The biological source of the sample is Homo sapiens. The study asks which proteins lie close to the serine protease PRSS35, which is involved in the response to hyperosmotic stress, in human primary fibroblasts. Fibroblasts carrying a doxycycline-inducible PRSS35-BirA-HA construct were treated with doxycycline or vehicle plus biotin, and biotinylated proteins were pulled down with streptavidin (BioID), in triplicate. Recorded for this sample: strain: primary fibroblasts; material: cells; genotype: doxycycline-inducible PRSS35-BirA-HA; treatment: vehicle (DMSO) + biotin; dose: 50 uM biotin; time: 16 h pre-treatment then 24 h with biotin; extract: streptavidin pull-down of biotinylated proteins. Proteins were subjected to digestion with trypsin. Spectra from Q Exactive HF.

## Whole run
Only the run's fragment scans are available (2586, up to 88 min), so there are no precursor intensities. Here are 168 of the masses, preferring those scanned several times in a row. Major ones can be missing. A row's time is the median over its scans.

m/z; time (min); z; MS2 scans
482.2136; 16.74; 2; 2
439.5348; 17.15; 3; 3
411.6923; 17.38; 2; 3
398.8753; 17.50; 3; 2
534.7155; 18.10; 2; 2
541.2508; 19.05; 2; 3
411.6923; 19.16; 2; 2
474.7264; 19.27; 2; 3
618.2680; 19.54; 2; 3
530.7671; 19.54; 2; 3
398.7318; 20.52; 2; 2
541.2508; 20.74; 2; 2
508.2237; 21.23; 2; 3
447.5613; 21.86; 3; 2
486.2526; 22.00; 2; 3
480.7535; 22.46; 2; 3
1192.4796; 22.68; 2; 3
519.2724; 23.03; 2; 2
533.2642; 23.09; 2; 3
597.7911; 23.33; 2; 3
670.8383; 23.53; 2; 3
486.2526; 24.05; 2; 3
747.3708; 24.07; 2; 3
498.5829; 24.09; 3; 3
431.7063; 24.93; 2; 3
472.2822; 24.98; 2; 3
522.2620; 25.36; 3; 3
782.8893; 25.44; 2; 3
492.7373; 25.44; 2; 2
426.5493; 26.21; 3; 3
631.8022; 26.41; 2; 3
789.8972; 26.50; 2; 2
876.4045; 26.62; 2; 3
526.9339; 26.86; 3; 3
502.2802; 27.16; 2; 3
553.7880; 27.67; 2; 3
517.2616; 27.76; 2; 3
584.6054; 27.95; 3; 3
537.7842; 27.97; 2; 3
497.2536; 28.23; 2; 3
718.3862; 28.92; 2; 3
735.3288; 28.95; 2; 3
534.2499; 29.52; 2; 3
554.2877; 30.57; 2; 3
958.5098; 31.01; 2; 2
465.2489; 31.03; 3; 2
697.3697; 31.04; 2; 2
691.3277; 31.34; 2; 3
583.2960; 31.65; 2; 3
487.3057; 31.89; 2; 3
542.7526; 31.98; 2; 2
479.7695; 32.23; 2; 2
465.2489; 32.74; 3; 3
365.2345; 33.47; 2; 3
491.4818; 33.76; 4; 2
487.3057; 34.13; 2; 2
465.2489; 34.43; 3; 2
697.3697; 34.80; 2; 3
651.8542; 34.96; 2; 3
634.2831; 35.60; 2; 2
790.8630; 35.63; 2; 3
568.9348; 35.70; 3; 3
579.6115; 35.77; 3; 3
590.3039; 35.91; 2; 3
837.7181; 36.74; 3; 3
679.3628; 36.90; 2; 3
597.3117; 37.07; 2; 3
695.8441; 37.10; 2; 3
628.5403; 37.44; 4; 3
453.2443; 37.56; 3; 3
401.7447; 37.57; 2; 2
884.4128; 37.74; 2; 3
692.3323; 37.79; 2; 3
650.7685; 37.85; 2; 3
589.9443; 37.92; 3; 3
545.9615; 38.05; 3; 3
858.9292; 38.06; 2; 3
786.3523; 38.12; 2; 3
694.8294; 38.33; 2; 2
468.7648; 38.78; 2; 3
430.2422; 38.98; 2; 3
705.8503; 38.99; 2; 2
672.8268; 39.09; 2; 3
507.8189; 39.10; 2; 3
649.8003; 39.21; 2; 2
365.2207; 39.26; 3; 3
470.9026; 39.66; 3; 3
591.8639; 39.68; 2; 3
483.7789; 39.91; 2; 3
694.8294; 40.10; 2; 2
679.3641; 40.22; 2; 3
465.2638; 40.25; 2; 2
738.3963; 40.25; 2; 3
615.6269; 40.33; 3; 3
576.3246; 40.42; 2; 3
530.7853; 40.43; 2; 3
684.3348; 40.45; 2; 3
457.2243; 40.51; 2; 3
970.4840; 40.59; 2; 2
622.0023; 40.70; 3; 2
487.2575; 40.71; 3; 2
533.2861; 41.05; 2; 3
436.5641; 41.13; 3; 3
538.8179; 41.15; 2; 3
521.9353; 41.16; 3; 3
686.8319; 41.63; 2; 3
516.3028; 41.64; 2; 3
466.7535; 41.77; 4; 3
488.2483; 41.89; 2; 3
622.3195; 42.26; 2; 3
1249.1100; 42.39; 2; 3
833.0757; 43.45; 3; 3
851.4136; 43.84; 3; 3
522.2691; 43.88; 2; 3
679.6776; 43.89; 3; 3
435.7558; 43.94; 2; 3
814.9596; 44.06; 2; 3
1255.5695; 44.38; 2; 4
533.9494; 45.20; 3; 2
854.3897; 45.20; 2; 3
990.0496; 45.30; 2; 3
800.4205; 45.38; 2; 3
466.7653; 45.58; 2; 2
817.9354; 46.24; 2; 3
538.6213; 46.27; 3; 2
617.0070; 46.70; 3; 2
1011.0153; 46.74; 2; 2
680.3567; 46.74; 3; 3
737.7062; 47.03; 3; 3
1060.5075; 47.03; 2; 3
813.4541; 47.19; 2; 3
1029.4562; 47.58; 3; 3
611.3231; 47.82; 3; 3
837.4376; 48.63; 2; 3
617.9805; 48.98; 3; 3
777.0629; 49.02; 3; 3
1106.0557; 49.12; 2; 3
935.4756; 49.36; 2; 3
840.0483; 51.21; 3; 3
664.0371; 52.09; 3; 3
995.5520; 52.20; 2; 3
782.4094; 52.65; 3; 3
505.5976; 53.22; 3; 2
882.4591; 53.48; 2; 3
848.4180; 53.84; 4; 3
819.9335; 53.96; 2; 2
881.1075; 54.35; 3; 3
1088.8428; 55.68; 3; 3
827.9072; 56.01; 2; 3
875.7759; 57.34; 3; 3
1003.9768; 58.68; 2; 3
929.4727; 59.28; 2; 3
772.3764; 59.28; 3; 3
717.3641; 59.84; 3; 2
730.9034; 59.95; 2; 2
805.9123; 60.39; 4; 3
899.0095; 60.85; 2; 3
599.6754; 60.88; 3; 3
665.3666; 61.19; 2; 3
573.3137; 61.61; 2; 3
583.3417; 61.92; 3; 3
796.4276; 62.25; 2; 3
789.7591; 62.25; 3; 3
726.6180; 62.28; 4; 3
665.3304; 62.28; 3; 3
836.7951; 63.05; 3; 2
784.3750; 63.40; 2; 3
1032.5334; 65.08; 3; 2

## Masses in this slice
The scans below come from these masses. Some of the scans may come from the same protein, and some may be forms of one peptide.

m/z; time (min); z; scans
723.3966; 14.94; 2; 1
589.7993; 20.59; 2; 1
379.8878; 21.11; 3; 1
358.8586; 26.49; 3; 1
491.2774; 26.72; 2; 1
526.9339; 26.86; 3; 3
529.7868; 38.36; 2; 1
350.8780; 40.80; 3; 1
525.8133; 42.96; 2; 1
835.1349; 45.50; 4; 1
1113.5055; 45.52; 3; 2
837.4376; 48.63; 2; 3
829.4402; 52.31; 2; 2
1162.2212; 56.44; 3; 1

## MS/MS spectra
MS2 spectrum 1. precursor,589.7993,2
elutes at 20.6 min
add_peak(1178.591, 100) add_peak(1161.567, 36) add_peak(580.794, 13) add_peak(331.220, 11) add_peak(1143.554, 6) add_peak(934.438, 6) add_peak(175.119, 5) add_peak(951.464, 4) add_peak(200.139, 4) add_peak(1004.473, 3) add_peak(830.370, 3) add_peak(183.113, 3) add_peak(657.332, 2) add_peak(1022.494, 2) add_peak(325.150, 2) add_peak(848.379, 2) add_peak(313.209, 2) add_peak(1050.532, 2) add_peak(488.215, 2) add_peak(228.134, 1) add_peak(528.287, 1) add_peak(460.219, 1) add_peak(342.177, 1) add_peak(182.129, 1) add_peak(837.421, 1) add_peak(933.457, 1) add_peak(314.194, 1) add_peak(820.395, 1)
Candidate sequences:
1) QVNYEVDRR [0.99]
Source protein: Acetyl-CoA carboxylase 1 (ACACA, Q13085)
Peak annotations: 1178.591 (prec), 580.794 (prec-H2O²⁺), 331.220 (y_2), 934.438 (y_7-NH3), 175.119 (y_1), 951.464 (y_7), 200.139 (a_2), 1004.473 (b_8), 830.370 (b_7-H2O), 657.332 (y_5-NH3), 325.150 (b_3-NH3), 848.379 (b_7), 313.209 (y_2-H2O), 1050.532 (y_8), 488.215 (b_4-NH3), 228.134 (b_2), 528.287 (y_4-NH3), 342.177 (b_3), 837.421 (y_6), 933.457 (y_7-H2O), 314.194 (y_2-NH3), 820.395 (y_6-NH3)

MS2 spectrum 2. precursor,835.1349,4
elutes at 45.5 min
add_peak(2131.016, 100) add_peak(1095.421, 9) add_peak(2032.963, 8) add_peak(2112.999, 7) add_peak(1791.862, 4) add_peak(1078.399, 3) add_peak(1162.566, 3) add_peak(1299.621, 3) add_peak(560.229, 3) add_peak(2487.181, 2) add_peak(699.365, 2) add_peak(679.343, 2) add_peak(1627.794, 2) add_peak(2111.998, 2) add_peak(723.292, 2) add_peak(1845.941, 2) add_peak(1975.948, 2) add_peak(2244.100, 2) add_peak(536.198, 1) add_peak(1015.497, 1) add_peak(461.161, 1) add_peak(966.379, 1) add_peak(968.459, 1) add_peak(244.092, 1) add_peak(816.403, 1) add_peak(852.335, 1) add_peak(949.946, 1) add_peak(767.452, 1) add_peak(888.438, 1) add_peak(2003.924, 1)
Candidate sequences:
1) SGNSDVYENEIPGGQYTNLHFQAHSMGLGSK [0.90]
Source protein: Pyruvate carboxylase, mitochondrial (PC, P11498)
Peak annotations: 1095.421 (b_10), 2032.963 (y_19), 2112.999 (y_20-NH3), 1078.399 (b_10-NH3), 1162.566 (y_11), 1299.621 (y_12), 560.229 (b_6), 679.343 (y_7), 1627.794 (y_15), 2111.998 (y_20-H2O), 723.292 (b_7), 1975.948 (y_18), 536.198 (int(YENE)), 1015.497 (y_10), 461.161 (b_5), 966.379 (b_9), 816.403 (y_8), 852.335 (b_8)

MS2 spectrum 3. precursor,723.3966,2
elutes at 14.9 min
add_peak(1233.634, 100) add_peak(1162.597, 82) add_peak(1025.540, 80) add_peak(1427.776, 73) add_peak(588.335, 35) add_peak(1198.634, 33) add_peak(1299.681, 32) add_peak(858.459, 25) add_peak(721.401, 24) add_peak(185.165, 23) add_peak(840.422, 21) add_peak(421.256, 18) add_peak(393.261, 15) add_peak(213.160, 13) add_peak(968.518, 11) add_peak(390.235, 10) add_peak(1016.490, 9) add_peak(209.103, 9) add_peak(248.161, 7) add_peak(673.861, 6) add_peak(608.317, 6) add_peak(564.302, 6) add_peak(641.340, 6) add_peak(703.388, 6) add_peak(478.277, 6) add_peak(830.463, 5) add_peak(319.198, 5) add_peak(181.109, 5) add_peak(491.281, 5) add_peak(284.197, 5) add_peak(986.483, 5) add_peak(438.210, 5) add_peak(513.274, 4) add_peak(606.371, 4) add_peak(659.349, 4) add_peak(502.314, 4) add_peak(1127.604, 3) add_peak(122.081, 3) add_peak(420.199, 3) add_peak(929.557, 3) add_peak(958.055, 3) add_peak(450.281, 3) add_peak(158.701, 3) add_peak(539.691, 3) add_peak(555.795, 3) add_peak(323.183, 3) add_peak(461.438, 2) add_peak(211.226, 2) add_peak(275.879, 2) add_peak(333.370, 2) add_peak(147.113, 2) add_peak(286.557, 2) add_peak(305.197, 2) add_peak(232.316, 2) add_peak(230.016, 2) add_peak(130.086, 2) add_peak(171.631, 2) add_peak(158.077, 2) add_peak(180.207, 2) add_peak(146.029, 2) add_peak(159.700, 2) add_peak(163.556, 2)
Candidate sequences:
1) VIAHGKDHPTAATK [0.99]
Source protein: Pyruvate carboxylase, mitochondrial (PC, P11498)
Peak annotations: 1233.634 (y_12), 1162.597 (y_11), 1025.540 (y_10), 588.335 (y_6), 1198.634 (b_12), 1299.681 (b_13), 858.459 (b_8), 721.401 (b_7), 185.165 (a_2), 840.422 (y_8), 421.256 (b_4), 393.261 (a_4), 213.160 (b_2), 968.518 (y_9), 390.235 (y_4), 209.103 (int(AH)), 248.161 (y_2), 673.861 (y_13²⁺), 608.317 (y_12-H2O²⁺), 564.302 (b_11²⁺), 641.340 (b_13-H2O²⁺), 703.388 (b_7-H2O), 478.277 (b_5), 830.463 (a_8), 319.198 (y_3), 181.109 (int(AH-CO)), 491.281 (y_5), 284.197 (b_3), 438.210 (int(HGKD)), 513.274 (y_10²⁺), 606.371 (b_6), 1127.604 (b_11), 450.281 (a_5), 323.183 (int(HGK)), 147.113 (y_1), 130.086 (y_1-NH3)

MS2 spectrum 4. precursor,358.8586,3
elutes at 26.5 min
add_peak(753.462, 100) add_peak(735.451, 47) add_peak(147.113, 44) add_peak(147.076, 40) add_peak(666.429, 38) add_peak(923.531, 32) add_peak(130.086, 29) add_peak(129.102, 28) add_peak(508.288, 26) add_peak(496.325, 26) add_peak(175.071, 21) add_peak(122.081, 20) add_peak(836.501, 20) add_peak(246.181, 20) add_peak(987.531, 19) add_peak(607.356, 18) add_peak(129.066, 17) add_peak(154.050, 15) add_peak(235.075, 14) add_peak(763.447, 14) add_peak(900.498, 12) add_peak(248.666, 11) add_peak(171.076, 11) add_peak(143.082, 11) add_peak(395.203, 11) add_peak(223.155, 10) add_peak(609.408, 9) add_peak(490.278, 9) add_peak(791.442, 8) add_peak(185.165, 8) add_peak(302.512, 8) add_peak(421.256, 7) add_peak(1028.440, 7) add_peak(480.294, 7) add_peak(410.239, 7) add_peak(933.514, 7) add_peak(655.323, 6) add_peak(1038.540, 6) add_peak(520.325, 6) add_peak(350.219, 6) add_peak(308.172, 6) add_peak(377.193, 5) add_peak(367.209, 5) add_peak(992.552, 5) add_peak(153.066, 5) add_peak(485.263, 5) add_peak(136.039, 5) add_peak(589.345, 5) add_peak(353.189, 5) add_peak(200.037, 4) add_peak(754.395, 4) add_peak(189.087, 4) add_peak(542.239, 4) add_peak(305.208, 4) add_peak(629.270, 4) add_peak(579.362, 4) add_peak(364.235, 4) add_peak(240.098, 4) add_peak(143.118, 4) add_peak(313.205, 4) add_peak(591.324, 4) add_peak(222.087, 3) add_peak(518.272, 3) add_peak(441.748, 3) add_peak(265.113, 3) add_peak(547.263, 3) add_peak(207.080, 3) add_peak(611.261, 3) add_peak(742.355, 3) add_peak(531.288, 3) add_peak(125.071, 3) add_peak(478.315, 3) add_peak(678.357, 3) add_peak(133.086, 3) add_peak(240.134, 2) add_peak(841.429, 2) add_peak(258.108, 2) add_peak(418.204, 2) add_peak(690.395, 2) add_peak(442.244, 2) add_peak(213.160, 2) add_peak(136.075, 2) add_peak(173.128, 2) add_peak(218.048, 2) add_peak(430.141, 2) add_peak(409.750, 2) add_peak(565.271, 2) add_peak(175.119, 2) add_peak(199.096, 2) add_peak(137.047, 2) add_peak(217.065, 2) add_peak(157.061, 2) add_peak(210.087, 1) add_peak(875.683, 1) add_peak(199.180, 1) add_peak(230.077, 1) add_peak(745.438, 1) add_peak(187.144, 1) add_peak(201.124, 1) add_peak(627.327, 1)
Candidate sequences:
1) SSM[Oxidation]SGLHLVK [0.99]
Source protein: Acetyl-CoA carboxylase 1 (ACACA, Q13085)
Peak annotations: 753.462 (y_7), 735.451 (y_7-H2O), 147.113 (y_1), 147.076 (a_2), 666.429 (y_6), 923.531 (y_9-CH4SO), 130.086 (y_1-NH3), 129.102 (y_1-H2O), 496.325 (y_4), 175.071 (b_2), 836.501 (y_8-CH4SO), 246.181 (y_2), 987.531 (y_9), 235.075 (int(SM[Oxidation])), 900.498 (y_8), 248.666 (y_4²⁺), 395.203 (int(SGLH)), 609.408 (y_5), 185.165 (int(LV-CO)), 421.256 (int(GLHL)), 350.219 (int(HLV)), 308.172 (int(GLH)), 485.263 (y_9-H2O²⁺), 305.208 (y_5²⁺), 364.235 (int(LHL)), 441.748 (y_8-H2O²⁺), 207.080 (int(SM[Oxidation]-CO)), 478.315 (y_4-H2O), 258.108 (b_3-CH4SO), 442.244 (y_8-NH3²⁺), 213.160 (int(LV)), 217.065 (int(SM[Oxidation]-H2O)), 157.061 (b_2-H2O)

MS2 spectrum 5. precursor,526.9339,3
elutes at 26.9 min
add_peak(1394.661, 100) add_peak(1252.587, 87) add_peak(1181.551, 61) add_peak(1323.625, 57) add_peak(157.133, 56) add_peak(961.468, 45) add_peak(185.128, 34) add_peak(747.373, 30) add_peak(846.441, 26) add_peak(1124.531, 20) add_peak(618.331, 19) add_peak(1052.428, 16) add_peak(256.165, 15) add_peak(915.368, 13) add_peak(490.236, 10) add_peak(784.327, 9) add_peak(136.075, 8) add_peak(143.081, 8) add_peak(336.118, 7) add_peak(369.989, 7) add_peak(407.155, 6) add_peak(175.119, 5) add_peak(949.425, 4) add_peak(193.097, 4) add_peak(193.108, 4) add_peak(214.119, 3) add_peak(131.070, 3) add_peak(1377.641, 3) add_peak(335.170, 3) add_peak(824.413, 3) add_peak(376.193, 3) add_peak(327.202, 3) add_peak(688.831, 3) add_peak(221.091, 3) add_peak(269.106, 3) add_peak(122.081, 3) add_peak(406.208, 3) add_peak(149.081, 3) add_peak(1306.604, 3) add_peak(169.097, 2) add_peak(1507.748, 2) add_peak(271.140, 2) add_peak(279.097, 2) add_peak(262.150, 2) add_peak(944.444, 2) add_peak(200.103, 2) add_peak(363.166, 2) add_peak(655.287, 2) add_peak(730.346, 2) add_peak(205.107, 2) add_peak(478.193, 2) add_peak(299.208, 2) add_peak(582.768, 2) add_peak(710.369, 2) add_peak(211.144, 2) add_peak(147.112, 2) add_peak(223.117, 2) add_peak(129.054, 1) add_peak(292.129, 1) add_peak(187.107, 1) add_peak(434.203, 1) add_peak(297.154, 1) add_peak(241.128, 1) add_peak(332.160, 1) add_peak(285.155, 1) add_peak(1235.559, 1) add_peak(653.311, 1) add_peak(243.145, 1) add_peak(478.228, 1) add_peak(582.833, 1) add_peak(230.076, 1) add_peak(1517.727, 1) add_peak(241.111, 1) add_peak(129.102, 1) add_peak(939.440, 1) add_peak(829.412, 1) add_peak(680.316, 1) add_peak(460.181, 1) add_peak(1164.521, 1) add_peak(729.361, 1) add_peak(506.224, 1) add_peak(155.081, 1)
Candidate sequences:
1) ALAAAGYDVEKNNSR [0.99]
Source protein: Histone H1.2 (H1-2, P16403) (or a close relative)
Peak annotations: 1394.661 (y_13), 1252.587 (y_11), 1181.551 (y_10), 1323.625 (y_12), 157.133 (a_2), 961.468 (b_10), 185.128 (b_2), 747.373 (y_6), 846.441 (y_7), 1124.531 (y_9), 256.165 (b_3), 490.236 (y_4), 136.075 (imm. Y), 143.081 (int(AA)), 336.118 (int(GYD)), 407.155 (int(AGYD)), 175.119 (y_1), 193.097 (int(GY-CO)), 214.119 (int(AAA)), 1377.641 (y_13-NH3), 376.193 (y_3), 327.202 (b_4), 688.831 (y_13-H2O²⁺), 221.091 (int(GY)), 1306.604 (y_12-NH3), 1507.748 (y_14), 271.140 (int(AAAG)), 279.097 (int(YD)), 262.150 (y_2), 944.444 (y_8-NH3), 200.103 (int(AAG)), 363.166 (int(AAGY)), 730.346 (y_6-NH3), 299.208 (a_4), 582.768 (y_10-NH3²⁺), 292.129 (int(AGY)), 1235.559 (y_11-NH3), 653.311 (y_12-H2O²⁺), 243.145 (int(KN)), 829.412 (y_7-NH3), 1164.521 (y_10-NH3), 729.361 (y_6-H2O)

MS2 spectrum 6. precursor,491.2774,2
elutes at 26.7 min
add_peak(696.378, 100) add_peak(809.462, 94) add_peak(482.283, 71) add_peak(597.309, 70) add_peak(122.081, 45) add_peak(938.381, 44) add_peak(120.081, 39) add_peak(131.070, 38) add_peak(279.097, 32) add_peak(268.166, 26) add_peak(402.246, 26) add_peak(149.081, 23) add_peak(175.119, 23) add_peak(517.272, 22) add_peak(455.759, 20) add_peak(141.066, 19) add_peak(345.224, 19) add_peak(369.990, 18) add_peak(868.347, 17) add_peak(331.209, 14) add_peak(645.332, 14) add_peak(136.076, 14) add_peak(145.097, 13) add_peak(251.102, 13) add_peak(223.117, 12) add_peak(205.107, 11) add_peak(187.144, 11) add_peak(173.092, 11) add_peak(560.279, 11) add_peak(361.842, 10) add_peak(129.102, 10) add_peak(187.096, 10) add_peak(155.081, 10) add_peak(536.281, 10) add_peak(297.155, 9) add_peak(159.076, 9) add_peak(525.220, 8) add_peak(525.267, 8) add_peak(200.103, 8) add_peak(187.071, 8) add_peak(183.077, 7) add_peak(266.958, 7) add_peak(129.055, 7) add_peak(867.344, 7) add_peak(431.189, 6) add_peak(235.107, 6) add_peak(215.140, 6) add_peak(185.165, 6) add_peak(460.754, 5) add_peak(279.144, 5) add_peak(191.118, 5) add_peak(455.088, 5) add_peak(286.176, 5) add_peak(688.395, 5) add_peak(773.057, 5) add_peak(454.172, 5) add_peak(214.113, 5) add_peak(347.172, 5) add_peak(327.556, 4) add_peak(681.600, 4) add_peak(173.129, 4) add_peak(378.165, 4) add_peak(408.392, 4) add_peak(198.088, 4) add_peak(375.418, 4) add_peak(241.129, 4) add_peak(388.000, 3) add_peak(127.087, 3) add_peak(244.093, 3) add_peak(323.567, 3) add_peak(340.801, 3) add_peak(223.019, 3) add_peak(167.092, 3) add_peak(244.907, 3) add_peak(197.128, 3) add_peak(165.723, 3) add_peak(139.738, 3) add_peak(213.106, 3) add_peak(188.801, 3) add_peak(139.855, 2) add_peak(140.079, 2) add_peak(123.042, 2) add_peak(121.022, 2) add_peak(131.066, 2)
Candidate sequences:
1) ATLVDHGIR [0.99]
Source protein: Acetyl-CoA carboxylase 1 (ACACA, Q13085)
Peak annotations: 696.378 (y_6), 809.462 (y_7), 482.283 (y_4), 597.309 (y_5), 268.166 (b_3-H2O), 175.119 (y_1), 455.759 (y_8²⁺), 345.224 (y_3), 145.097 (a_2), 187.144 (int(TL-CO)), 173.092 (b_2), 155.081 (b_2-H2O), 215.140 (int(TL)), 286.176 (b_3), 197.128 (int(TL-H2O))

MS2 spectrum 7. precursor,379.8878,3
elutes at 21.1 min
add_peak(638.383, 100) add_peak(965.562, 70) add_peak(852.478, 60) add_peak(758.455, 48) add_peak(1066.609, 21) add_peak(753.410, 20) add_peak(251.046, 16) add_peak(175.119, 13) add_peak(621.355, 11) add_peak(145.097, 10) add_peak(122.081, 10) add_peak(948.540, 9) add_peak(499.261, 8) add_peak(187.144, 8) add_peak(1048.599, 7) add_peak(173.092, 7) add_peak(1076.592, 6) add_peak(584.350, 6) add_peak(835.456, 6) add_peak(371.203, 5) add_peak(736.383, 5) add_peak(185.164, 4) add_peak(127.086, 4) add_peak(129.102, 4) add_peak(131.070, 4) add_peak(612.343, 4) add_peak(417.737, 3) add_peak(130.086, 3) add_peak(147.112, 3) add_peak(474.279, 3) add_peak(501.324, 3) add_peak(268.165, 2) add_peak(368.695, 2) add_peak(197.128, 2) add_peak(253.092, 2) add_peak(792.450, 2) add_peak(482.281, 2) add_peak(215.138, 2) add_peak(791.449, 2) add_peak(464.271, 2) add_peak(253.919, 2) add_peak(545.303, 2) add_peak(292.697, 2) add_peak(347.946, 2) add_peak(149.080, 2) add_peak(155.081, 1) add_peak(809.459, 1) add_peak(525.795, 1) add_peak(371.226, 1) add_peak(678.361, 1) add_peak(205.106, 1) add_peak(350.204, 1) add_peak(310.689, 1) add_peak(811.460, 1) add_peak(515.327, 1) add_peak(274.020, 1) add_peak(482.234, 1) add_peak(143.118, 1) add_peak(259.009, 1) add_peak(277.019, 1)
Relative to scan 6, the neutral mass is about 156.10 Da heavier. Recurring here: that scan's b_2 and y_1. Moved by the same mass: scan 6's y_3 to 501.324 (y_4 here), y_4 to 638.383 (y_5 here), y_5 to 753.410 (y_6 here), y_6 to 852.478 (y_7 here), y_7 to 965.562 (y_8 here).
Candidate sequences:
1) ATLVDHGIRR [0.99]
Source protein: Acetyl-CoA carboxylase 1 (ACACA, Q13085)
Peak annotations: 638.383 (y_5), 965.562 (y_8), 852.478 (y_7), 1066.609 (y_9), 753.410 (y_6), 175.119 (y_1), 621.355 (y_5-NH3), 145.097 (a_2), 948.540 (y_8-NH3), 187.144 (int(TL-CO)), 1048.599 (y_9-H2O), 173.092 (b_2), 835.456 (y_7-NH3), 736.383 (y_6-NH3), 417.737 (y_7-H2O²⁺), 474.279 (y_8-H2O²⁺), 501.324 (y_4), 268.165 (b_3-H2O), 368.695 (y_6-NH3²⁺), 197.128 (int(TL-H2O)), 253.092 (int(DH)), 215.138 (int(TL)), 464.271 (int(HGIR)), 155.081 (b_2-H2O)

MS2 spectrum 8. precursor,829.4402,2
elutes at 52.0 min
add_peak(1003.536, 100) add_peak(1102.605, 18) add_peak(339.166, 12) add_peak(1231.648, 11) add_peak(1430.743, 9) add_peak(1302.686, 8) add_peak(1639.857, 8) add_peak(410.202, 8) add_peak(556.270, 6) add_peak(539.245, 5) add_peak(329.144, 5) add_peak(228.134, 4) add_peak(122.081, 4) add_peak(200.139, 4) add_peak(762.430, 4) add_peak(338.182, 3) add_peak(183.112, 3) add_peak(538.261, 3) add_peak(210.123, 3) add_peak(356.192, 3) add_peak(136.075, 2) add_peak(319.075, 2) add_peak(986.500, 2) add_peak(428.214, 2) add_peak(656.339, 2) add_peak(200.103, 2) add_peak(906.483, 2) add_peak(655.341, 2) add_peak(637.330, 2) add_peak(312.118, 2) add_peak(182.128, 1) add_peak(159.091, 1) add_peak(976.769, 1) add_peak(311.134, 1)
Candidate sequences:
1) QVQAEVPGSPIFVMR [0.99]
Source protein: Acetyl-CoA carboxylase 1 (ACACA, Q13085)
Peak annotations: 1003.536 (y_9), 1102.605 (y_10), 339.166 (b_3-NH3), 1231.648 (y_11), 1430.743 (y_13), 1302.686 (y_12), 410.202 (b_4-NH3), 556.270 (b_5), 539.245 (b_5-NH3), 329.144 (int(QAE)), 228.134 (b_2), 200.139 (a_2), 762.430 (y_6), 338.182 (b_3-H2O), 538.261 (b_5-H2O), 210.123 (b_2-H2O), 356.192 (b_3), 428.214 (int(VQAE)), 200.103 (int(QA)), 906.483 (y_8), 655.341 (b_6), 637.330 (b_6-H2O), 311.134 (int(QAE-H2O))

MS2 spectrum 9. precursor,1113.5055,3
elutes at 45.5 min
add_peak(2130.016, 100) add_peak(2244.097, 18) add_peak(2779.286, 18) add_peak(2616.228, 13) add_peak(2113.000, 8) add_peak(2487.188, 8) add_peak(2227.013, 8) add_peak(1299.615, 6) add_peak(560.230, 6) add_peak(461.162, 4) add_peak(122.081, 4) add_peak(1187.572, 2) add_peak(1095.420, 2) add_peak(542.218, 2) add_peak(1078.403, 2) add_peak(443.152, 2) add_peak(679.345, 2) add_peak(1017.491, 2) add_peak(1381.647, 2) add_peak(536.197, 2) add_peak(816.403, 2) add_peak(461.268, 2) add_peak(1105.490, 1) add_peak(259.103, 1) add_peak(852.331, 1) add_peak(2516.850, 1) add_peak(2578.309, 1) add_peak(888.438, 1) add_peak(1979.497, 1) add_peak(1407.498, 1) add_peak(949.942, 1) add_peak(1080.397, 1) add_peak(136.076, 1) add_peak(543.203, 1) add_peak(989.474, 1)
Candidate sequences:
1) SGNSDVYENEIPGGQYTN[Deamidated]LHFQAHSMGLGSK [0.35]
2) SGNSDVYENEIPGGQ[Deamidated]YTNLHFQAHSMGLGSK [0.25]
3) SGNSDVYEN[Deamidated]EIPGGQYTNLHFQAHSMGLGSK [0.15]
Positional isomers that this scan does not fully resolve.
Source protein: Pyruvate carboxylase, mitochondrial (PC, P11498), if the peptide is right
Peak annotations, taking the likeliest candidate: 2244.097 (y_21), 2779.286 (y_25), 2616.228 (y_24), 2113.000 (y_20-H2O), 2487.188 (y_23), 1299.615 (y_12), 560.230 (b_6), 461.162 (b_5), 1095.420 (b_10), 542.218 (b_6-H2O), 1078.403 (b_10-NH3), 443.152 (b_5-H2O), 679.345 (y_7), 1017.491 (y_19²⁺), 1381.647 (y_25-NH3²⁺), 536.197 (int(YENE)), 816.403 (y_8), 461.268 (y_5), 259.103 (b_3), 852.331 (b_8), 136.076 (imm. Y), 543.203 (b_6-NH3)

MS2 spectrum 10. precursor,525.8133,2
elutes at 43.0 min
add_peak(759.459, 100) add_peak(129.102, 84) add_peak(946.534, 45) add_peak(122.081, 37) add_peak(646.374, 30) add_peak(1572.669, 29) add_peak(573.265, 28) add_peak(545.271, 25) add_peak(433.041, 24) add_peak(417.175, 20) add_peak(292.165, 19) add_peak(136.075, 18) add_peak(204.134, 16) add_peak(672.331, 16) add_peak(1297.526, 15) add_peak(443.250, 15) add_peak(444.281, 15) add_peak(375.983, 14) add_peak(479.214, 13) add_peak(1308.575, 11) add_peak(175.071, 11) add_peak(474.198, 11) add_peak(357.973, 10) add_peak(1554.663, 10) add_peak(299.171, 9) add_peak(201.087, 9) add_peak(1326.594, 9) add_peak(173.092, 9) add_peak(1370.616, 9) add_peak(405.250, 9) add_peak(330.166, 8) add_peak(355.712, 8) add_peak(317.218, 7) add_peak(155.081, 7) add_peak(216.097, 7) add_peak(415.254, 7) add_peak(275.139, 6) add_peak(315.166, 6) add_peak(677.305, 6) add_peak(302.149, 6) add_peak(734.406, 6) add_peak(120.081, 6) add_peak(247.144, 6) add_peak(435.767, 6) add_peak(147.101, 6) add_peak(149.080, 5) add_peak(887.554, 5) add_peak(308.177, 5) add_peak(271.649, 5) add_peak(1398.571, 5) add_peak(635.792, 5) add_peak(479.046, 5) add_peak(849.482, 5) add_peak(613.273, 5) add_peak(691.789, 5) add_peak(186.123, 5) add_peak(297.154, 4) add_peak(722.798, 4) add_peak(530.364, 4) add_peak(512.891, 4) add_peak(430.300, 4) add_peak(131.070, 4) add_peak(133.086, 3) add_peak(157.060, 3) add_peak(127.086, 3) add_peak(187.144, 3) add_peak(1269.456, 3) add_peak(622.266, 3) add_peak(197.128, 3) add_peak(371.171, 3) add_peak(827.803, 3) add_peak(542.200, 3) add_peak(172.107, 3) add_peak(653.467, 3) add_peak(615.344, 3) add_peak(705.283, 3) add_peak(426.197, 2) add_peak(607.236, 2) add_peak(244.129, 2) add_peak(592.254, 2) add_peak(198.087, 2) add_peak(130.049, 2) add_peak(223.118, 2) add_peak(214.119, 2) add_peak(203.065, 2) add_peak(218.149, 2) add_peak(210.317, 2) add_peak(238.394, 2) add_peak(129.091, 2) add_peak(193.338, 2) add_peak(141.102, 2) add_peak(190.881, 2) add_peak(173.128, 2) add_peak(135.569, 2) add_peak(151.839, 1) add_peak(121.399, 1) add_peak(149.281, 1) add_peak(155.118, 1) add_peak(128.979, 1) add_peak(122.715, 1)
Candidate sequences:
1) YKITDIIGK [0.99]
Source protein: Acetyl-CoA carboxylase 1 (ACACA, Q13085)
Peak annotations: 759.459 (y_7), 129.102 (y_1-H2O), 646.374 (y_6), 292.165 (b_2), 136.075 (imm. Y), 204.134 (y_2), 443.250 (int(ITDI)), 444.281 (y_8²⁺), 405.250 (b_3), 330.166 (int(ITD)), 317.218 (y_3), 275.139 (b_2-NH3), 734.406 (b_6), 435.767 (y_8-NH3²⁺), 887.554 (y_8), 186.123 (y_2-H2O), 430.300 (y_4)

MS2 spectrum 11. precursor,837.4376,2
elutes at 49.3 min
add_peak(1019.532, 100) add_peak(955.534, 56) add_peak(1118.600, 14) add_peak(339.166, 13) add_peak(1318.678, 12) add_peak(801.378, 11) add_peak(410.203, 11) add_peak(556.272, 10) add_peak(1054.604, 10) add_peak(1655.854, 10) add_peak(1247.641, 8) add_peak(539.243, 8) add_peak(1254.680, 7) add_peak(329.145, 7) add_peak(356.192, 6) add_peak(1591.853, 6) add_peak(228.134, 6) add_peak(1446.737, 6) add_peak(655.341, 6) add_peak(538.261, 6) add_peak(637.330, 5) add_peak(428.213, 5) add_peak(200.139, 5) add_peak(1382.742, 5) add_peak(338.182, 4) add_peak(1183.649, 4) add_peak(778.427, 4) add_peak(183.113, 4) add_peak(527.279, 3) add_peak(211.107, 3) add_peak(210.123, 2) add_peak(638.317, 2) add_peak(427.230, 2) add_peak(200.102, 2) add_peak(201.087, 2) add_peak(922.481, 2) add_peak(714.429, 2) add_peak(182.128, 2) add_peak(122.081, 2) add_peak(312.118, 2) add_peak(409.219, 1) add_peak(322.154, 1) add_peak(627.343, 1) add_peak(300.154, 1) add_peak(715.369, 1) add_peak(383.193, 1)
Compared with scan 8, the neutral mass is about 15.99 Da heavier. The peaks in common include scan 8's b_2, b_3, b_5 and b_6. Moved by the same mass: that scan's y_6 to 778.427, y_8 to 922.481, y_9 to 1019.532, y_10 to 1118.600, y_11 to 1247.641.
Candidate sequences:
1) QVQAEVPGSPIFVM[Oxidation]R [0.99]
Source protein: Acetyl-CoA carboxylase 1 (ACACA, Q13085)
Peak annotations: 1019.532 (y_9), 955.534 (y_9-CH4SO), 1118.600 (y_10), 339.166 (b_3-NH3), 1318.678 (y_12), 410.203 (b_4-NH3), 556.272 (b_5), 1054.604 (y_10-CH4SO), 1247.641 (y_11), 539.243 (b_5-NH3), 1254.680 (y_12-CH4SO), 329.145 (int(QAE)), 356.192 (b_3), 228.134 (b_2), 1446.737 (y_13), 655.341 (b_6), 538.261 (b_5-H2O), 637.330 (b_6-H2O), 428.213 (int(VQAE)), 200.139 (a_2), 1382.742 (y_13-CH4SO), 338.182 (b_3-H2O), 1183.649 (y_11-CH4SO), 778.427 (y_6), 211.107 (b_2-NH3), 210.123 (b_2-H2O), 638.317 (b_6-NH3), 427.230 (b_4), 200.102 (int(QA)), 201.087 (int(AE)), 922.481 (y_8), 714.429 (y_6-CH4SO), 409.219 (b_4-H2O), 322.154 (y_2), 627.343 (a_6), 300.154 (int(AEV)), 383.193 (int(EVPG))

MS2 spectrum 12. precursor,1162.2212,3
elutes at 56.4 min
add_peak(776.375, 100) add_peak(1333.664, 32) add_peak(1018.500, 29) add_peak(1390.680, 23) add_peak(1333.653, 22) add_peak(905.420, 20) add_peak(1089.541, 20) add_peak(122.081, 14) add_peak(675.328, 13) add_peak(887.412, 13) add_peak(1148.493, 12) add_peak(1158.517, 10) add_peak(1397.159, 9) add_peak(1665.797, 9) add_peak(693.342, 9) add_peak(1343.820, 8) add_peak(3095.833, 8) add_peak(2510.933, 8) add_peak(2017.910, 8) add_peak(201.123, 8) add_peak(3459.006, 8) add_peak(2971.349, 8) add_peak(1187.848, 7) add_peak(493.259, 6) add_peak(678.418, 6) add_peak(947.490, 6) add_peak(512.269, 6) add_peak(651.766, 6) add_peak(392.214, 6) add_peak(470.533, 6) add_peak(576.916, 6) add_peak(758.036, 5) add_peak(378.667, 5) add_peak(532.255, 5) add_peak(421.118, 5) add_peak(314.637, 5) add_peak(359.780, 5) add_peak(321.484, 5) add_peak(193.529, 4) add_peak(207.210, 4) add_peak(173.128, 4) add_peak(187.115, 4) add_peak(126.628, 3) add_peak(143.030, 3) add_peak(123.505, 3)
Candidate sequences:
1) TVLDTYPGVSEADAGETLSSTGPFALEPDATGTSK [0.90]
Source protein: Protein SON (SON, P18583)
Peak annotations: 776.375 (y_8), 1333.664 (y_13), 1018.500 (y_10), 1390.680 (y_14), 905.420 (y_9), 1089.541 (y_11), 675.328 (b_6-H2O), 887.412 (y_9-H2O), 1665.797 (y_17), 693.342 (b_6), 201.123 (b_2), 493.259 (y_5), 512.269 (b_5-H2O), 392.214 (y_4), 173.128 (a_2)

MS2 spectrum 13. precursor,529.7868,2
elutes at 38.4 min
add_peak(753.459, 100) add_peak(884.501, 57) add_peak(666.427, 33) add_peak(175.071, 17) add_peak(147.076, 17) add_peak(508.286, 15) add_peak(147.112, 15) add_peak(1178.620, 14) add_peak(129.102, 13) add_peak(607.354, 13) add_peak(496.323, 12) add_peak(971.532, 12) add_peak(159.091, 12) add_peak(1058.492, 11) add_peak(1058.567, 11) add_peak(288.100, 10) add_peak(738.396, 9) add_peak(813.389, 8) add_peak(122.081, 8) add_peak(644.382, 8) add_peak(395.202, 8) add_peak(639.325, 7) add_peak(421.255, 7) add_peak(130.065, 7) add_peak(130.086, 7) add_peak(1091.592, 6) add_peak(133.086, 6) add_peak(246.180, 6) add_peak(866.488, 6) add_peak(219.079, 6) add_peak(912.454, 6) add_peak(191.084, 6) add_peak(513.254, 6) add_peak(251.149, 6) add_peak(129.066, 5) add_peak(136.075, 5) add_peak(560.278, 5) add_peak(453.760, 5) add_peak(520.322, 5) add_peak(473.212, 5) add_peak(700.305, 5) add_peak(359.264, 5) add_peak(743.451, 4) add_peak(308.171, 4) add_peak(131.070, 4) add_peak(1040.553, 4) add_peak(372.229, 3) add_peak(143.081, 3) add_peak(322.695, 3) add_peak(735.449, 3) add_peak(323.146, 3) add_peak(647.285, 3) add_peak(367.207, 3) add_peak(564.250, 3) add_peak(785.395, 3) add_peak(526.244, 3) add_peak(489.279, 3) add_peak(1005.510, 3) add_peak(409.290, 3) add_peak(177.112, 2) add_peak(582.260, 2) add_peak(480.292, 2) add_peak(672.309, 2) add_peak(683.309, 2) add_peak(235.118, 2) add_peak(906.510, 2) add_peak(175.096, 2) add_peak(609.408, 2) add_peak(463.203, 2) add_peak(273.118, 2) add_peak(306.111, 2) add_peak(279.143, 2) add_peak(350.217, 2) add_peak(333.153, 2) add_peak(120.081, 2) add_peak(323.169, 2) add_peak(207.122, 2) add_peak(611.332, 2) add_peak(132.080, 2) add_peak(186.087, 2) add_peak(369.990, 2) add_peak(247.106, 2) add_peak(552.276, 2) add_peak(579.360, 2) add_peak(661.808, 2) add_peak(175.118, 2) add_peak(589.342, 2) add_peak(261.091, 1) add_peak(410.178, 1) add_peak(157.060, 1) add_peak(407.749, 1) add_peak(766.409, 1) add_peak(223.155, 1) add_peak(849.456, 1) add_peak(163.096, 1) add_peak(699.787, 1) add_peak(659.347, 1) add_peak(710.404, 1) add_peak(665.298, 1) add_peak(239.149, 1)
Compared with scan 4, this peptide measures about 15.99 Da lighter. The peaks in common include scan 4's b_2, y_1, y_2, y_4, y_5, y_6 and y_7. Moved by the same mass: that scan's y_8 to 884.501, y_9 to 971.532.
Candidate sequences:
1) SSMSGLHLVK [0.99]
Source protein: Acetyl-CoA carboxylase 1 (ACACA, Q13085)
Peak annotations: 753.459 (y_7), 884.501 (y_8), 666.427 (y_6), 175.071 (b_2), 147.076 (a_2), 147.112 (y_1), 129.102 (y_1-H2O), 496.323 (y_4), 971.532 (y_9), 1058.567 (prec), 288.100 (b_3-H2O), 813.389 (b_8), 395.202 (int(SGLH)), 421.255 (int(GLHL)), 130.086 (y_1-NH3), 246.180 (y_2), 866.488 (y_8-H2O), 219.079 (int(SM)), 912.454 (b_9), 191.084 (int(SM-CO)), 251.149 (int(LH)), 700.305 (b_7), 359.264 (y_3), 308.171 (int(GLH)), 735.449 (y_7-H2O), 785.395 (a_8), 672.309 (a_7), 609.408 (y_5), 306.111 (b_3), 350.217 (int(HLV)), 157.060 (b_2-H2O), 223.155 (int(LH-CO))

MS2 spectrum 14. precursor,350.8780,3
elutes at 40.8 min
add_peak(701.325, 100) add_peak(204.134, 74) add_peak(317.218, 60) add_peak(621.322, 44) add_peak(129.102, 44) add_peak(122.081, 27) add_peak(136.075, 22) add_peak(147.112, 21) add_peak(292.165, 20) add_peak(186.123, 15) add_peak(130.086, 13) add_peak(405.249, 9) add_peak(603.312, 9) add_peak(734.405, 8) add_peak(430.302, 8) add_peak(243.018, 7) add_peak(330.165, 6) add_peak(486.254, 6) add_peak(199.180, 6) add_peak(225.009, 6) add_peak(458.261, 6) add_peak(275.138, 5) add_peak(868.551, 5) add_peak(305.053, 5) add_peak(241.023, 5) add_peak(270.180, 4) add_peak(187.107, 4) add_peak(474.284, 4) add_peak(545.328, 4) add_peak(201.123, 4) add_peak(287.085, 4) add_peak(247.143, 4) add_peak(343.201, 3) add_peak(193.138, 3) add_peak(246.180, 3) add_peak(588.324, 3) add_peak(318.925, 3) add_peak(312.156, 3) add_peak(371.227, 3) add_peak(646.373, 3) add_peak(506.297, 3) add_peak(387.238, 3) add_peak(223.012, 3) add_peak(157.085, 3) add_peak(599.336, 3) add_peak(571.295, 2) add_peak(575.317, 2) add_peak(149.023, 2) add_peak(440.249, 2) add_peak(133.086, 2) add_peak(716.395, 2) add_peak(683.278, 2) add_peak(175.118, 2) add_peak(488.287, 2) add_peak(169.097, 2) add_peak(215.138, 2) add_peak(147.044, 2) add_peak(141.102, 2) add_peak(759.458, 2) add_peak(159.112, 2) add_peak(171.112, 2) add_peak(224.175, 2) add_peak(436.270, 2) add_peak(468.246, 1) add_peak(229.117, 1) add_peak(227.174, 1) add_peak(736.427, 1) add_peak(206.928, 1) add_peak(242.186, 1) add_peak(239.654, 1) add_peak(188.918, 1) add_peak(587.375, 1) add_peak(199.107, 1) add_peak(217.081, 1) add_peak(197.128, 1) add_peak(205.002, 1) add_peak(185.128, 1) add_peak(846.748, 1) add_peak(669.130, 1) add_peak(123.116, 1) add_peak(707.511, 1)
The same neutral mass as scan 10, in a different charge state, but 2 min earlier. Shared peaks include that scan's b_2, b_3, b_6, y_2, y_3, y_4, y_6 and y_7.
Candidate sequences:
1) YKITDIIGK [0.99]
Source protein: Acetyl-CoA carboxylase 1 (ACACA, Q13085)
Peak annotations: 204.134 (y_2), 317.218 (y_3), 621.322 (b_5), 129.102 (y_1-H2O), 136.075 (imm. Y), 147.112 (y_1), 292.165 (b_2), 186.123 (y_2-H2O), 130.086 (y_1-NH3), 405.249 (b_3), 603.312 (b_5-H2O), 734.405 (b_6), 430.302 (y_4), 330.165 (int(ITD)), 199.180 (int(II-CO)), 458.261 (int(KITD)), 275.138 (b_2-NH3), 187.107 (y_2-NH3), 545.328 (y_5), 201.123 (int(DI-CO)), 312.156 (int(ITD-H2O)), 371.227 (y_7-H2O²⁺), 646.373 (y_6), 506.297 (b_4), 387.238 (b_3-H2O), 716.395 (b_6-H2O), 488.287 (b_4-H2O), 215.138 (int(IT)), 759.458 (y_7), 159.112 (y_3²⁺), 171.112 (int(IG)), 229.117 (int(DI)), 227.174 (int(II)), 242.186 (int(KI)), 217.081 (int(TD)), 197.128 (int(IT-H2O))

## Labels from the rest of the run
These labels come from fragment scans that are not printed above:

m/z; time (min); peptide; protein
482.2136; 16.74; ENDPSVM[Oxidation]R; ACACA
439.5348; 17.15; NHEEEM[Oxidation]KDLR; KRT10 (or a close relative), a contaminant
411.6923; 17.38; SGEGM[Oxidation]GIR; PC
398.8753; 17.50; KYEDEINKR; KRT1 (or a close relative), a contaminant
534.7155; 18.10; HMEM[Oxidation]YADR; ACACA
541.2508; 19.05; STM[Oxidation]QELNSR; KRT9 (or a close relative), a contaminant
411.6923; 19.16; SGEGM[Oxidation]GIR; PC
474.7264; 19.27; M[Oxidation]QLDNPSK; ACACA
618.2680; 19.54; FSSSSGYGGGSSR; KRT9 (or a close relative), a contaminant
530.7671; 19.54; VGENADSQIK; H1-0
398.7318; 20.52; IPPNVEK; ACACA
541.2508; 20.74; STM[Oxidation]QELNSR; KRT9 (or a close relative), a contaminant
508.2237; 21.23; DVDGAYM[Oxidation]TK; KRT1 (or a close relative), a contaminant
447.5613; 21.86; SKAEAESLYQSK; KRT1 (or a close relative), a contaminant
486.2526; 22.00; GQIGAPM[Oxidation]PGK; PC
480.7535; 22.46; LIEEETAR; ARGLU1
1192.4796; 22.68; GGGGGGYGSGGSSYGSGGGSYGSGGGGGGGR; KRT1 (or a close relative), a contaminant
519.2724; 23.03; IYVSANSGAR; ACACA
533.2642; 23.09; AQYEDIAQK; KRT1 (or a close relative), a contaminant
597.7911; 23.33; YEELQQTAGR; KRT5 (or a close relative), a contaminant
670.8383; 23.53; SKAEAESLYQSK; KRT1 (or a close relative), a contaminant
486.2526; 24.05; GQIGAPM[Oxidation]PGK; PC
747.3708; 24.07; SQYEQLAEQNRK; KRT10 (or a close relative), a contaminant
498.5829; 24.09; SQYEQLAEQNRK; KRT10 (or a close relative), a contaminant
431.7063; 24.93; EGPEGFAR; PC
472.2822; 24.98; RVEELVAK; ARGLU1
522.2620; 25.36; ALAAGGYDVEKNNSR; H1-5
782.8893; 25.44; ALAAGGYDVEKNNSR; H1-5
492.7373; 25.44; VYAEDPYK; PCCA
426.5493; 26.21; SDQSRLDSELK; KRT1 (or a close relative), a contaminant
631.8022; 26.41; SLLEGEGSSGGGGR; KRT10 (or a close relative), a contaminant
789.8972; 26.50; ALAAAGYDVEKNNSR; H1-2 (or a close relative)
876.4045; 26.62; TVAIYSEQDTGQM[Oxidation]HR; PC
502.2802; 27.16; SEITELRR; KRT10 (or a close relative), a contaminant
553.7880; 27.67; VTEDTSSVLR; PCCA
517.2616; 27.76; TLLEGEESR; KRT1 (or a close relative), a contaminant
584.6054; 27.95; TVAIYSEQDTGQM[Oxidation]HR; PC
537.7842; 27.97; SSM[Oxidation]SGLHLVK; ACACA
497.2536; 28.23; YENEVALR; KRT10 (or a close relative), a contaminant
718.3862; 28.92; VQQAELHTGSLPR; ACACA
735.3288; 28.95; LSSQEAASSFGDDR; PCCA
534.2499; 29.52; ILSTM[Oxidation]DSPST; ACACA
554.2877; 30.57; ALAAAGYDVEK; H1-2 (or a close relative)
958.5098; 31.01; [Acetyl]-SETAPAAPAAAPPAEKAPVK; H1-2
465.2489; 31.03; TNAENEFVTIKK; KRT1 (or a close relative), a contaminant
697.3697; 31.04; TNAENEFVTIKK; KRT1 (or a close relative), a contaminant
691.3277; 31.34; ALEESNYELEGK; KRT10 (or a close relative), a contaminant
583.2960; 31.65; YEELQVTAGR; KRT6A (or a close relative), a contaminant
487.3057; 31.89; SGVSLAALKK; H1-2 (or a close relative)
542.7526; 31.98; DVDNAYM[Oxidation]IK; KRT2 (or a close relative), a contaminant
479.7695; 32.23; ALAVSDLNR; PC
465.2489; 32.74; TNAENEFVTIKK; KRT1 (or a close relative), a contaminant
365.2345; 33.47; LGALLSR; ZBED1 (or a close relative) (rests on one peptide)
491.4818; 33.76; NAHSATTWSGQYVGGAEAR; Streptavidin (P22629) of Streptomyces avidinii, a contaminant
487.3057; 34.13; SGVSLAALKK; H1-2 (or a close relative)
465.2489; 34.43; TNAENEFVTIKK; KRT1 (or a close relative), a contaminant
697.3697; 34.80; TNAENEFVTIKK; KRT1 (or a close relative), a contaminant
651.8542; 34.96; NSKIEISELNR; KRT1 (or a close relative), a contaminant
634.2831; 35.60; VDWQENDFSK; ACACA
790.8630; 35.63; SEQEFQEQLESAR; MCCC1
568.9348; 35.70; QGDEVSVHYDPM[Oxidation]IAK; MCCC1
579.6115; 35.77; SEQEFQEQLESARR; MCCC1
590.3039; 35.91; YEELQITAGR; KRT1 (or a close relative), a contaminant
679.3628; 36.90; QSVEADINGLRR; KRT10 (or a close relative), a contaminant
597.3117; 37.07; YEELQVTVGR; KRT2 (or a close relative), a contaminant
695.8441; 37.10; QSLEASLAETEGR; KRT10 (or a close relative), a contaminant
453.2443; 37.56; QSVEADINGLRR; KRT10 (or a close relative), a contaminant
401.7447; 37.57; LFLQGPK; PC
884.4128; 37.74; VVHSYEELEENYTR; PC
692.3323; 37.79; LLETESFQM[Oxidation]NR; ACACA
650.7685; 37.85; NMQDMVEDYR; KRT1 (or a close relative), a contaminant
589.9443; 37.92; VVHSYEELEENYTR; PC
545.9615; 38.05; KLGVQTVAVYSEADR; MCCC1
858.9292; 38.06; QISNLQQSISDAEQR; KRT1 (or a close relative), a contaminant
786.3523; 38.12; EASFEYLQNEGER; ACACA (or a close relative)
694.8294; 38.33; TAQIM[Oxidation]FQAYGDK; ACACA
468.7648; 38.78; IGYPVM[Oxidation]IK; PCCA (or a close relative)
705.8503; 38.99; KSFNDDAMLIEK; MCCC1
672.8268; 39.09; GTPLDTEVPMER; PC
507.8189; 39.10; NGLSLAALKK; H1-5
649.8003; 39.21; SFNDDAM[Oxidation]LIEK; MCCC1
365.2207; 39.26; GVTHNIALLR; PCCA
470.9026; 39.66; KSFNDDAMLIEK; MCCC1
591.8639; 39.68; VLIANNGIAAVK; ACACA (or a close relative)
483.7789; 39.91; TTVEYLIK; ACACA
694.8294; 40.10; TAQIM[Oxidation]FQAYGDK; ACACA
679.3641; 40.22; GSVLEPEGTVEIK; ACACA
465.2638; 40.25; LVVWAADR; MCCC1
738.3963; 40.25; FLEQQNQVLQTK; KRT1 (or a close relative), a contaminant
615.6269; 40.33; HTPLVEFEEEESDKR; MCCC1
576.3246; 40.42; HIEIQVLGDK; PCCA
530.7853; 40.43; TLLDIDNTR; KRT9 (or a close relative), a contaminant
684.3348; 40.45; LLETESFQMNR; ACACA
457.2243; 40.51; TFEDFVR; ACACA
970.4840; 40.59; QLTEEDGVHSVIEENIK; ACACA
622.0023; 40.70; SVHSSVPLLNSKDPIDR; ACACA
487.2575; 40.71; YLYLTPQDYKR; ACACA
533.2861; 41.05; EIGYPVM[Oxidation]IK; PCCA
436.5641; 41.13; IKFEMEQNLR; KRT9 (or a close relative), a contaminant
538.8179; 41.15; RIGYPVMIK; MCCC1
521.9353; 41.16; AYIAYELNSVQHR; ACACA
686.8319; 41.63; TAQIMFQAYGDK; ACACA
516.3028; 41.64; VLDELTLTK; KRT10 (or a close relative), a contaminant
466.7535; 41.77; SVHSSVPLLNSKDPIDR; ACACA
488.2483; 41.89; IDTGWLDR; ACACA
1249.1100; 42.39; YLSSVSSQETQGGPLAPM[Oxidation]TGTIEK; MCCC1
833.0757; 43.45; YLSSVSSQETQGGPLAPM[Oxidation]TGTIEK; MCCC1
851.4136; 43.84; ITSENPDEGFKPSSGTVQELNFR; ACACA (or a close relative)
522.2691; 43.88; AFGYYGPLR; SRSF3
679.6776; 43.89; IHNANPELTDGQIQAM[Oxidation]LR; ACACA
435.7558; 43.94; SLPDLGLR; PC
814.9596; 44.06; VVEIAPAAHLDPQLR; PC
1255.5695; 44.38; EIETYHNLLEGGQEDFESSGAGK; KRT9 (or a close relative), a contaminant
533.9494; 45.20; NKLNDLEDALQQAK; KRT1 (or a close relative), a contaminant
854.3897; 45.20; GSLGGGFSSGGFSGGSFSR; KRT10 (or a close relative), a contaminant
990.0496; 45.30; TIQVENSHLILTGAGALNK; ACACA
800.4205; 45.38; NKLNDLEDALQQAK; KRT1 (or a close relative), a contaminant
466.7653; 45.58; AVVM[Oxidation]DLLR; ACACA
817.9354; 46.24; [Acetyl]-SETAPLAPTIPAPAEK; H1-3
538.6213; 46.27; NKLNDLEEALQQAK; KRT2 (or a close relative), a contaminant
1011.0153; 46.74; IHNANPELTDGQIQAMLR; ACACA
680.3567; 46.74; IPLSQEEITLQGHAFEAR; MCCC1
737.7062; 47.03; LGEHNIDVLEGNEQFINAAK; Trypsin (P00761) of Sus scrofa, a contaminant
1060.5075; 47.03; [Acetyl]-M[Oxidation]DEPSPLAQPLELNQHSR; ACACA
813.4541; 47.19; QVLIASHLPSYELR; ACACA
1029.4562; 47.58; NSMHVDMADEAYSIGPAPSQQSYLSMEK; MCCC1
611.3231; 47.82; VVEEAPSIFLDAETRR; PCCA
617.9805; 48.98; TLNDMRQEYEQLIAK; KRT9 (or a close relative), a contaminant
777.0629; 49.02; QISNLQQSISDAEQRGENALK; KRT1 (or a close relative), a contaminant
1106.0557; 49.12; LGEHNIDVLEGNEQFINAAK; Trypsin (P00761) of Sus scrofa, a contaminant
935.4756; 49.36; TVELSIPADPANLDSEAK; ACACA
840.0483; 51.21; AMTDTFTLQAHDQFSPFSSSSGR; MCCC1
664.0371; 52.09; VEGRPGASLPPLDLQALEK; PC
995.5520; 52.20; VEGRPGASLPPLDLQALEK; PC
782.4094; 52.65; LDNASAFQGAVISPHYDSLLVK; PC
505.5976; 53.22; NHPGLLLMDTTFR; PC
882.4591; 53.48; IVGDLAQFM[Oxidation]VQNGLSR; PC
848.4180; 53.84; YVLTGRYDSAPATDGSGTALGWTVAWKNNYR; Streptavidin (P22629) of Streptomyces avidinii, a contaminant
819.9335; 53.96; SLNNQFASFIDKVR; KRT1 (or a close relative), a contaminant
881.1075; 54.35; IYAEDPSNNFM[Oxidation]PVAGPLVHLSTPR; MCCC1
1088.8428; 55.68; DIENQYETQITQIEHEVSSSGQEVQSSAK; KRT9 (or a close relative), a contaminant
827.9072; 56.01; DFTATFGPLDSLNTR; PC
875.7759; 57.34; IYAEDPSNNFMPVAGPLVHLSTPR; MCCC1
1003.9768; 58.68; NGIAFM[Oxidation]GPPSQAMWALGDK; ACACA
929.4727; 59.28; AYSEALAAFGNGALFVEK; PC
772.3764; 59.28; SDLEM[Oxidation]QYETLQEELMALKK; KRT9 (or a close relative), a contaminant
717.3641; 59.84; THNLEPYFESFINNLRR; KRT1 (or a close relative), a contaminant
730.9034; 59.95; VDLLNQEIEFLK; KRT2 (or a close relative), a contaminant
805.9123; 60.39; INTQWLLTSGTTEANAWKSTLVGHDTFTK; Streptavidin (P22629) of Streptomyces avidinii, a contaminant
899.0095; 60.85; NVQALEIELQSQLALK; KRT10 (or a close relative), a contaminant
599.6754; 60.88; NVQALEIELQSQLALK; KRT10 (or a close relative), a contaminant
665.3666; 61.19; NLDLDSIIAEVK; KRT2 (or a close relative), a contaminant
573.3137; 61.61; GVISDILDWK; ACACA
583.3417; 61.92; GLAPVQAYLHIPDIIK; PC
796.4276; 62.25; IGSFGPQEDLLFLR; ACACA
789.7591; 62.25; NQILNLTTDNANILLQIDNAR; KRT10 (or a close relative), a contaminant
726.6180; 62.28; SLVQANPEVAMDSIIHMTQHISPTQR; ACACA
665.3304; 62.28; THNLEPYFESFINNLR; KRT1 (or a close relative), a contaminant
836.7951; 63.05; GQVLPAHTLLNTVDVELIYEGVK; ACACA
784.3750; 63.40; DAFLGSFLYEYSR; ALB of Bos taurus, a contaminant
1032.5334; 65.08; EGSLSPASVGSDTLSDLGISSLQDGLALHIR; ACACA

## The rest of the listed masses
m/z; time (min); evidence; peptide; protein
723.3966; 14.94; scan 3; VIAHGKDHPTAATK; PC
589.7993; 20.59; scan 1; QVNYEVDRR; ACACA
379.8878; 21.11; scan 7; ATLVDHGIRR; ACACA
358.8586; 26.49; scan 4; SSM[Oxidation]SGLHLVK; ACACA
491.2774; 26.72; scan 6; ATLVDHGIR; ACACA
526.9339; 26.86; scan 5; ALAAAGYDVEKNNSR; H1-2 (or a close relative)
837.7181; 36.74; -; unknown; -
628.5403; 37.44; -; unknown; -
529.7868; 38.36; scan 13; SSMSGLHLVK; ACACA
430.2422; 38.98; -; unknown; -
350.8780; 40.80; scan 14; YKITDIIGK; ACACA
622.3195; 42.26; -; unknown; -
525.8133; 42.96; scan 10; YKITDIIGK; ACACA
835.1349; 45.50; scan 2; SGNSDVYENEIPGGQYTNLHFQAHSMGLGSK; PC
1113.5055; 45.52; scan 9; SGNSDVYENEIPGGQYTN[Deamidated]LHFQAHSMGLGSK (only a guess); PC, if the peptide is right
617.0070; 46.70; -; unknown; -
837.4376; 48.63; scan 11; QVQAEVPGSPIFVM[Oxidation]R; ACACA
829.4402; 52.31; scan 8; QVQAEVPGSPIFVMR; ACACA
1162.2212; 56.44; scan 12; TVLDTYPGVSEADAGETLSSTGPFALEPDATGTSK; SON

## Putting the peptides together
- Scans 1, 4, 6, 7, 8, 10, 11, 13 and 14: 6 peptides of Acetyl-CoA carboxylase 1 (ACACA, Q13085). These scans cover residues 77-86, 336-350, 1317-1326, 1339-1347 and 1780-1788 of its 2346 residues.
- Scans 2 and 3: 2 peptides of Pyruvate carboxylase, mitochondrial (PC, P11498). These scans cover residues 429-442 and 856-886 of its 1178 residues. Scan 9 may belong here too.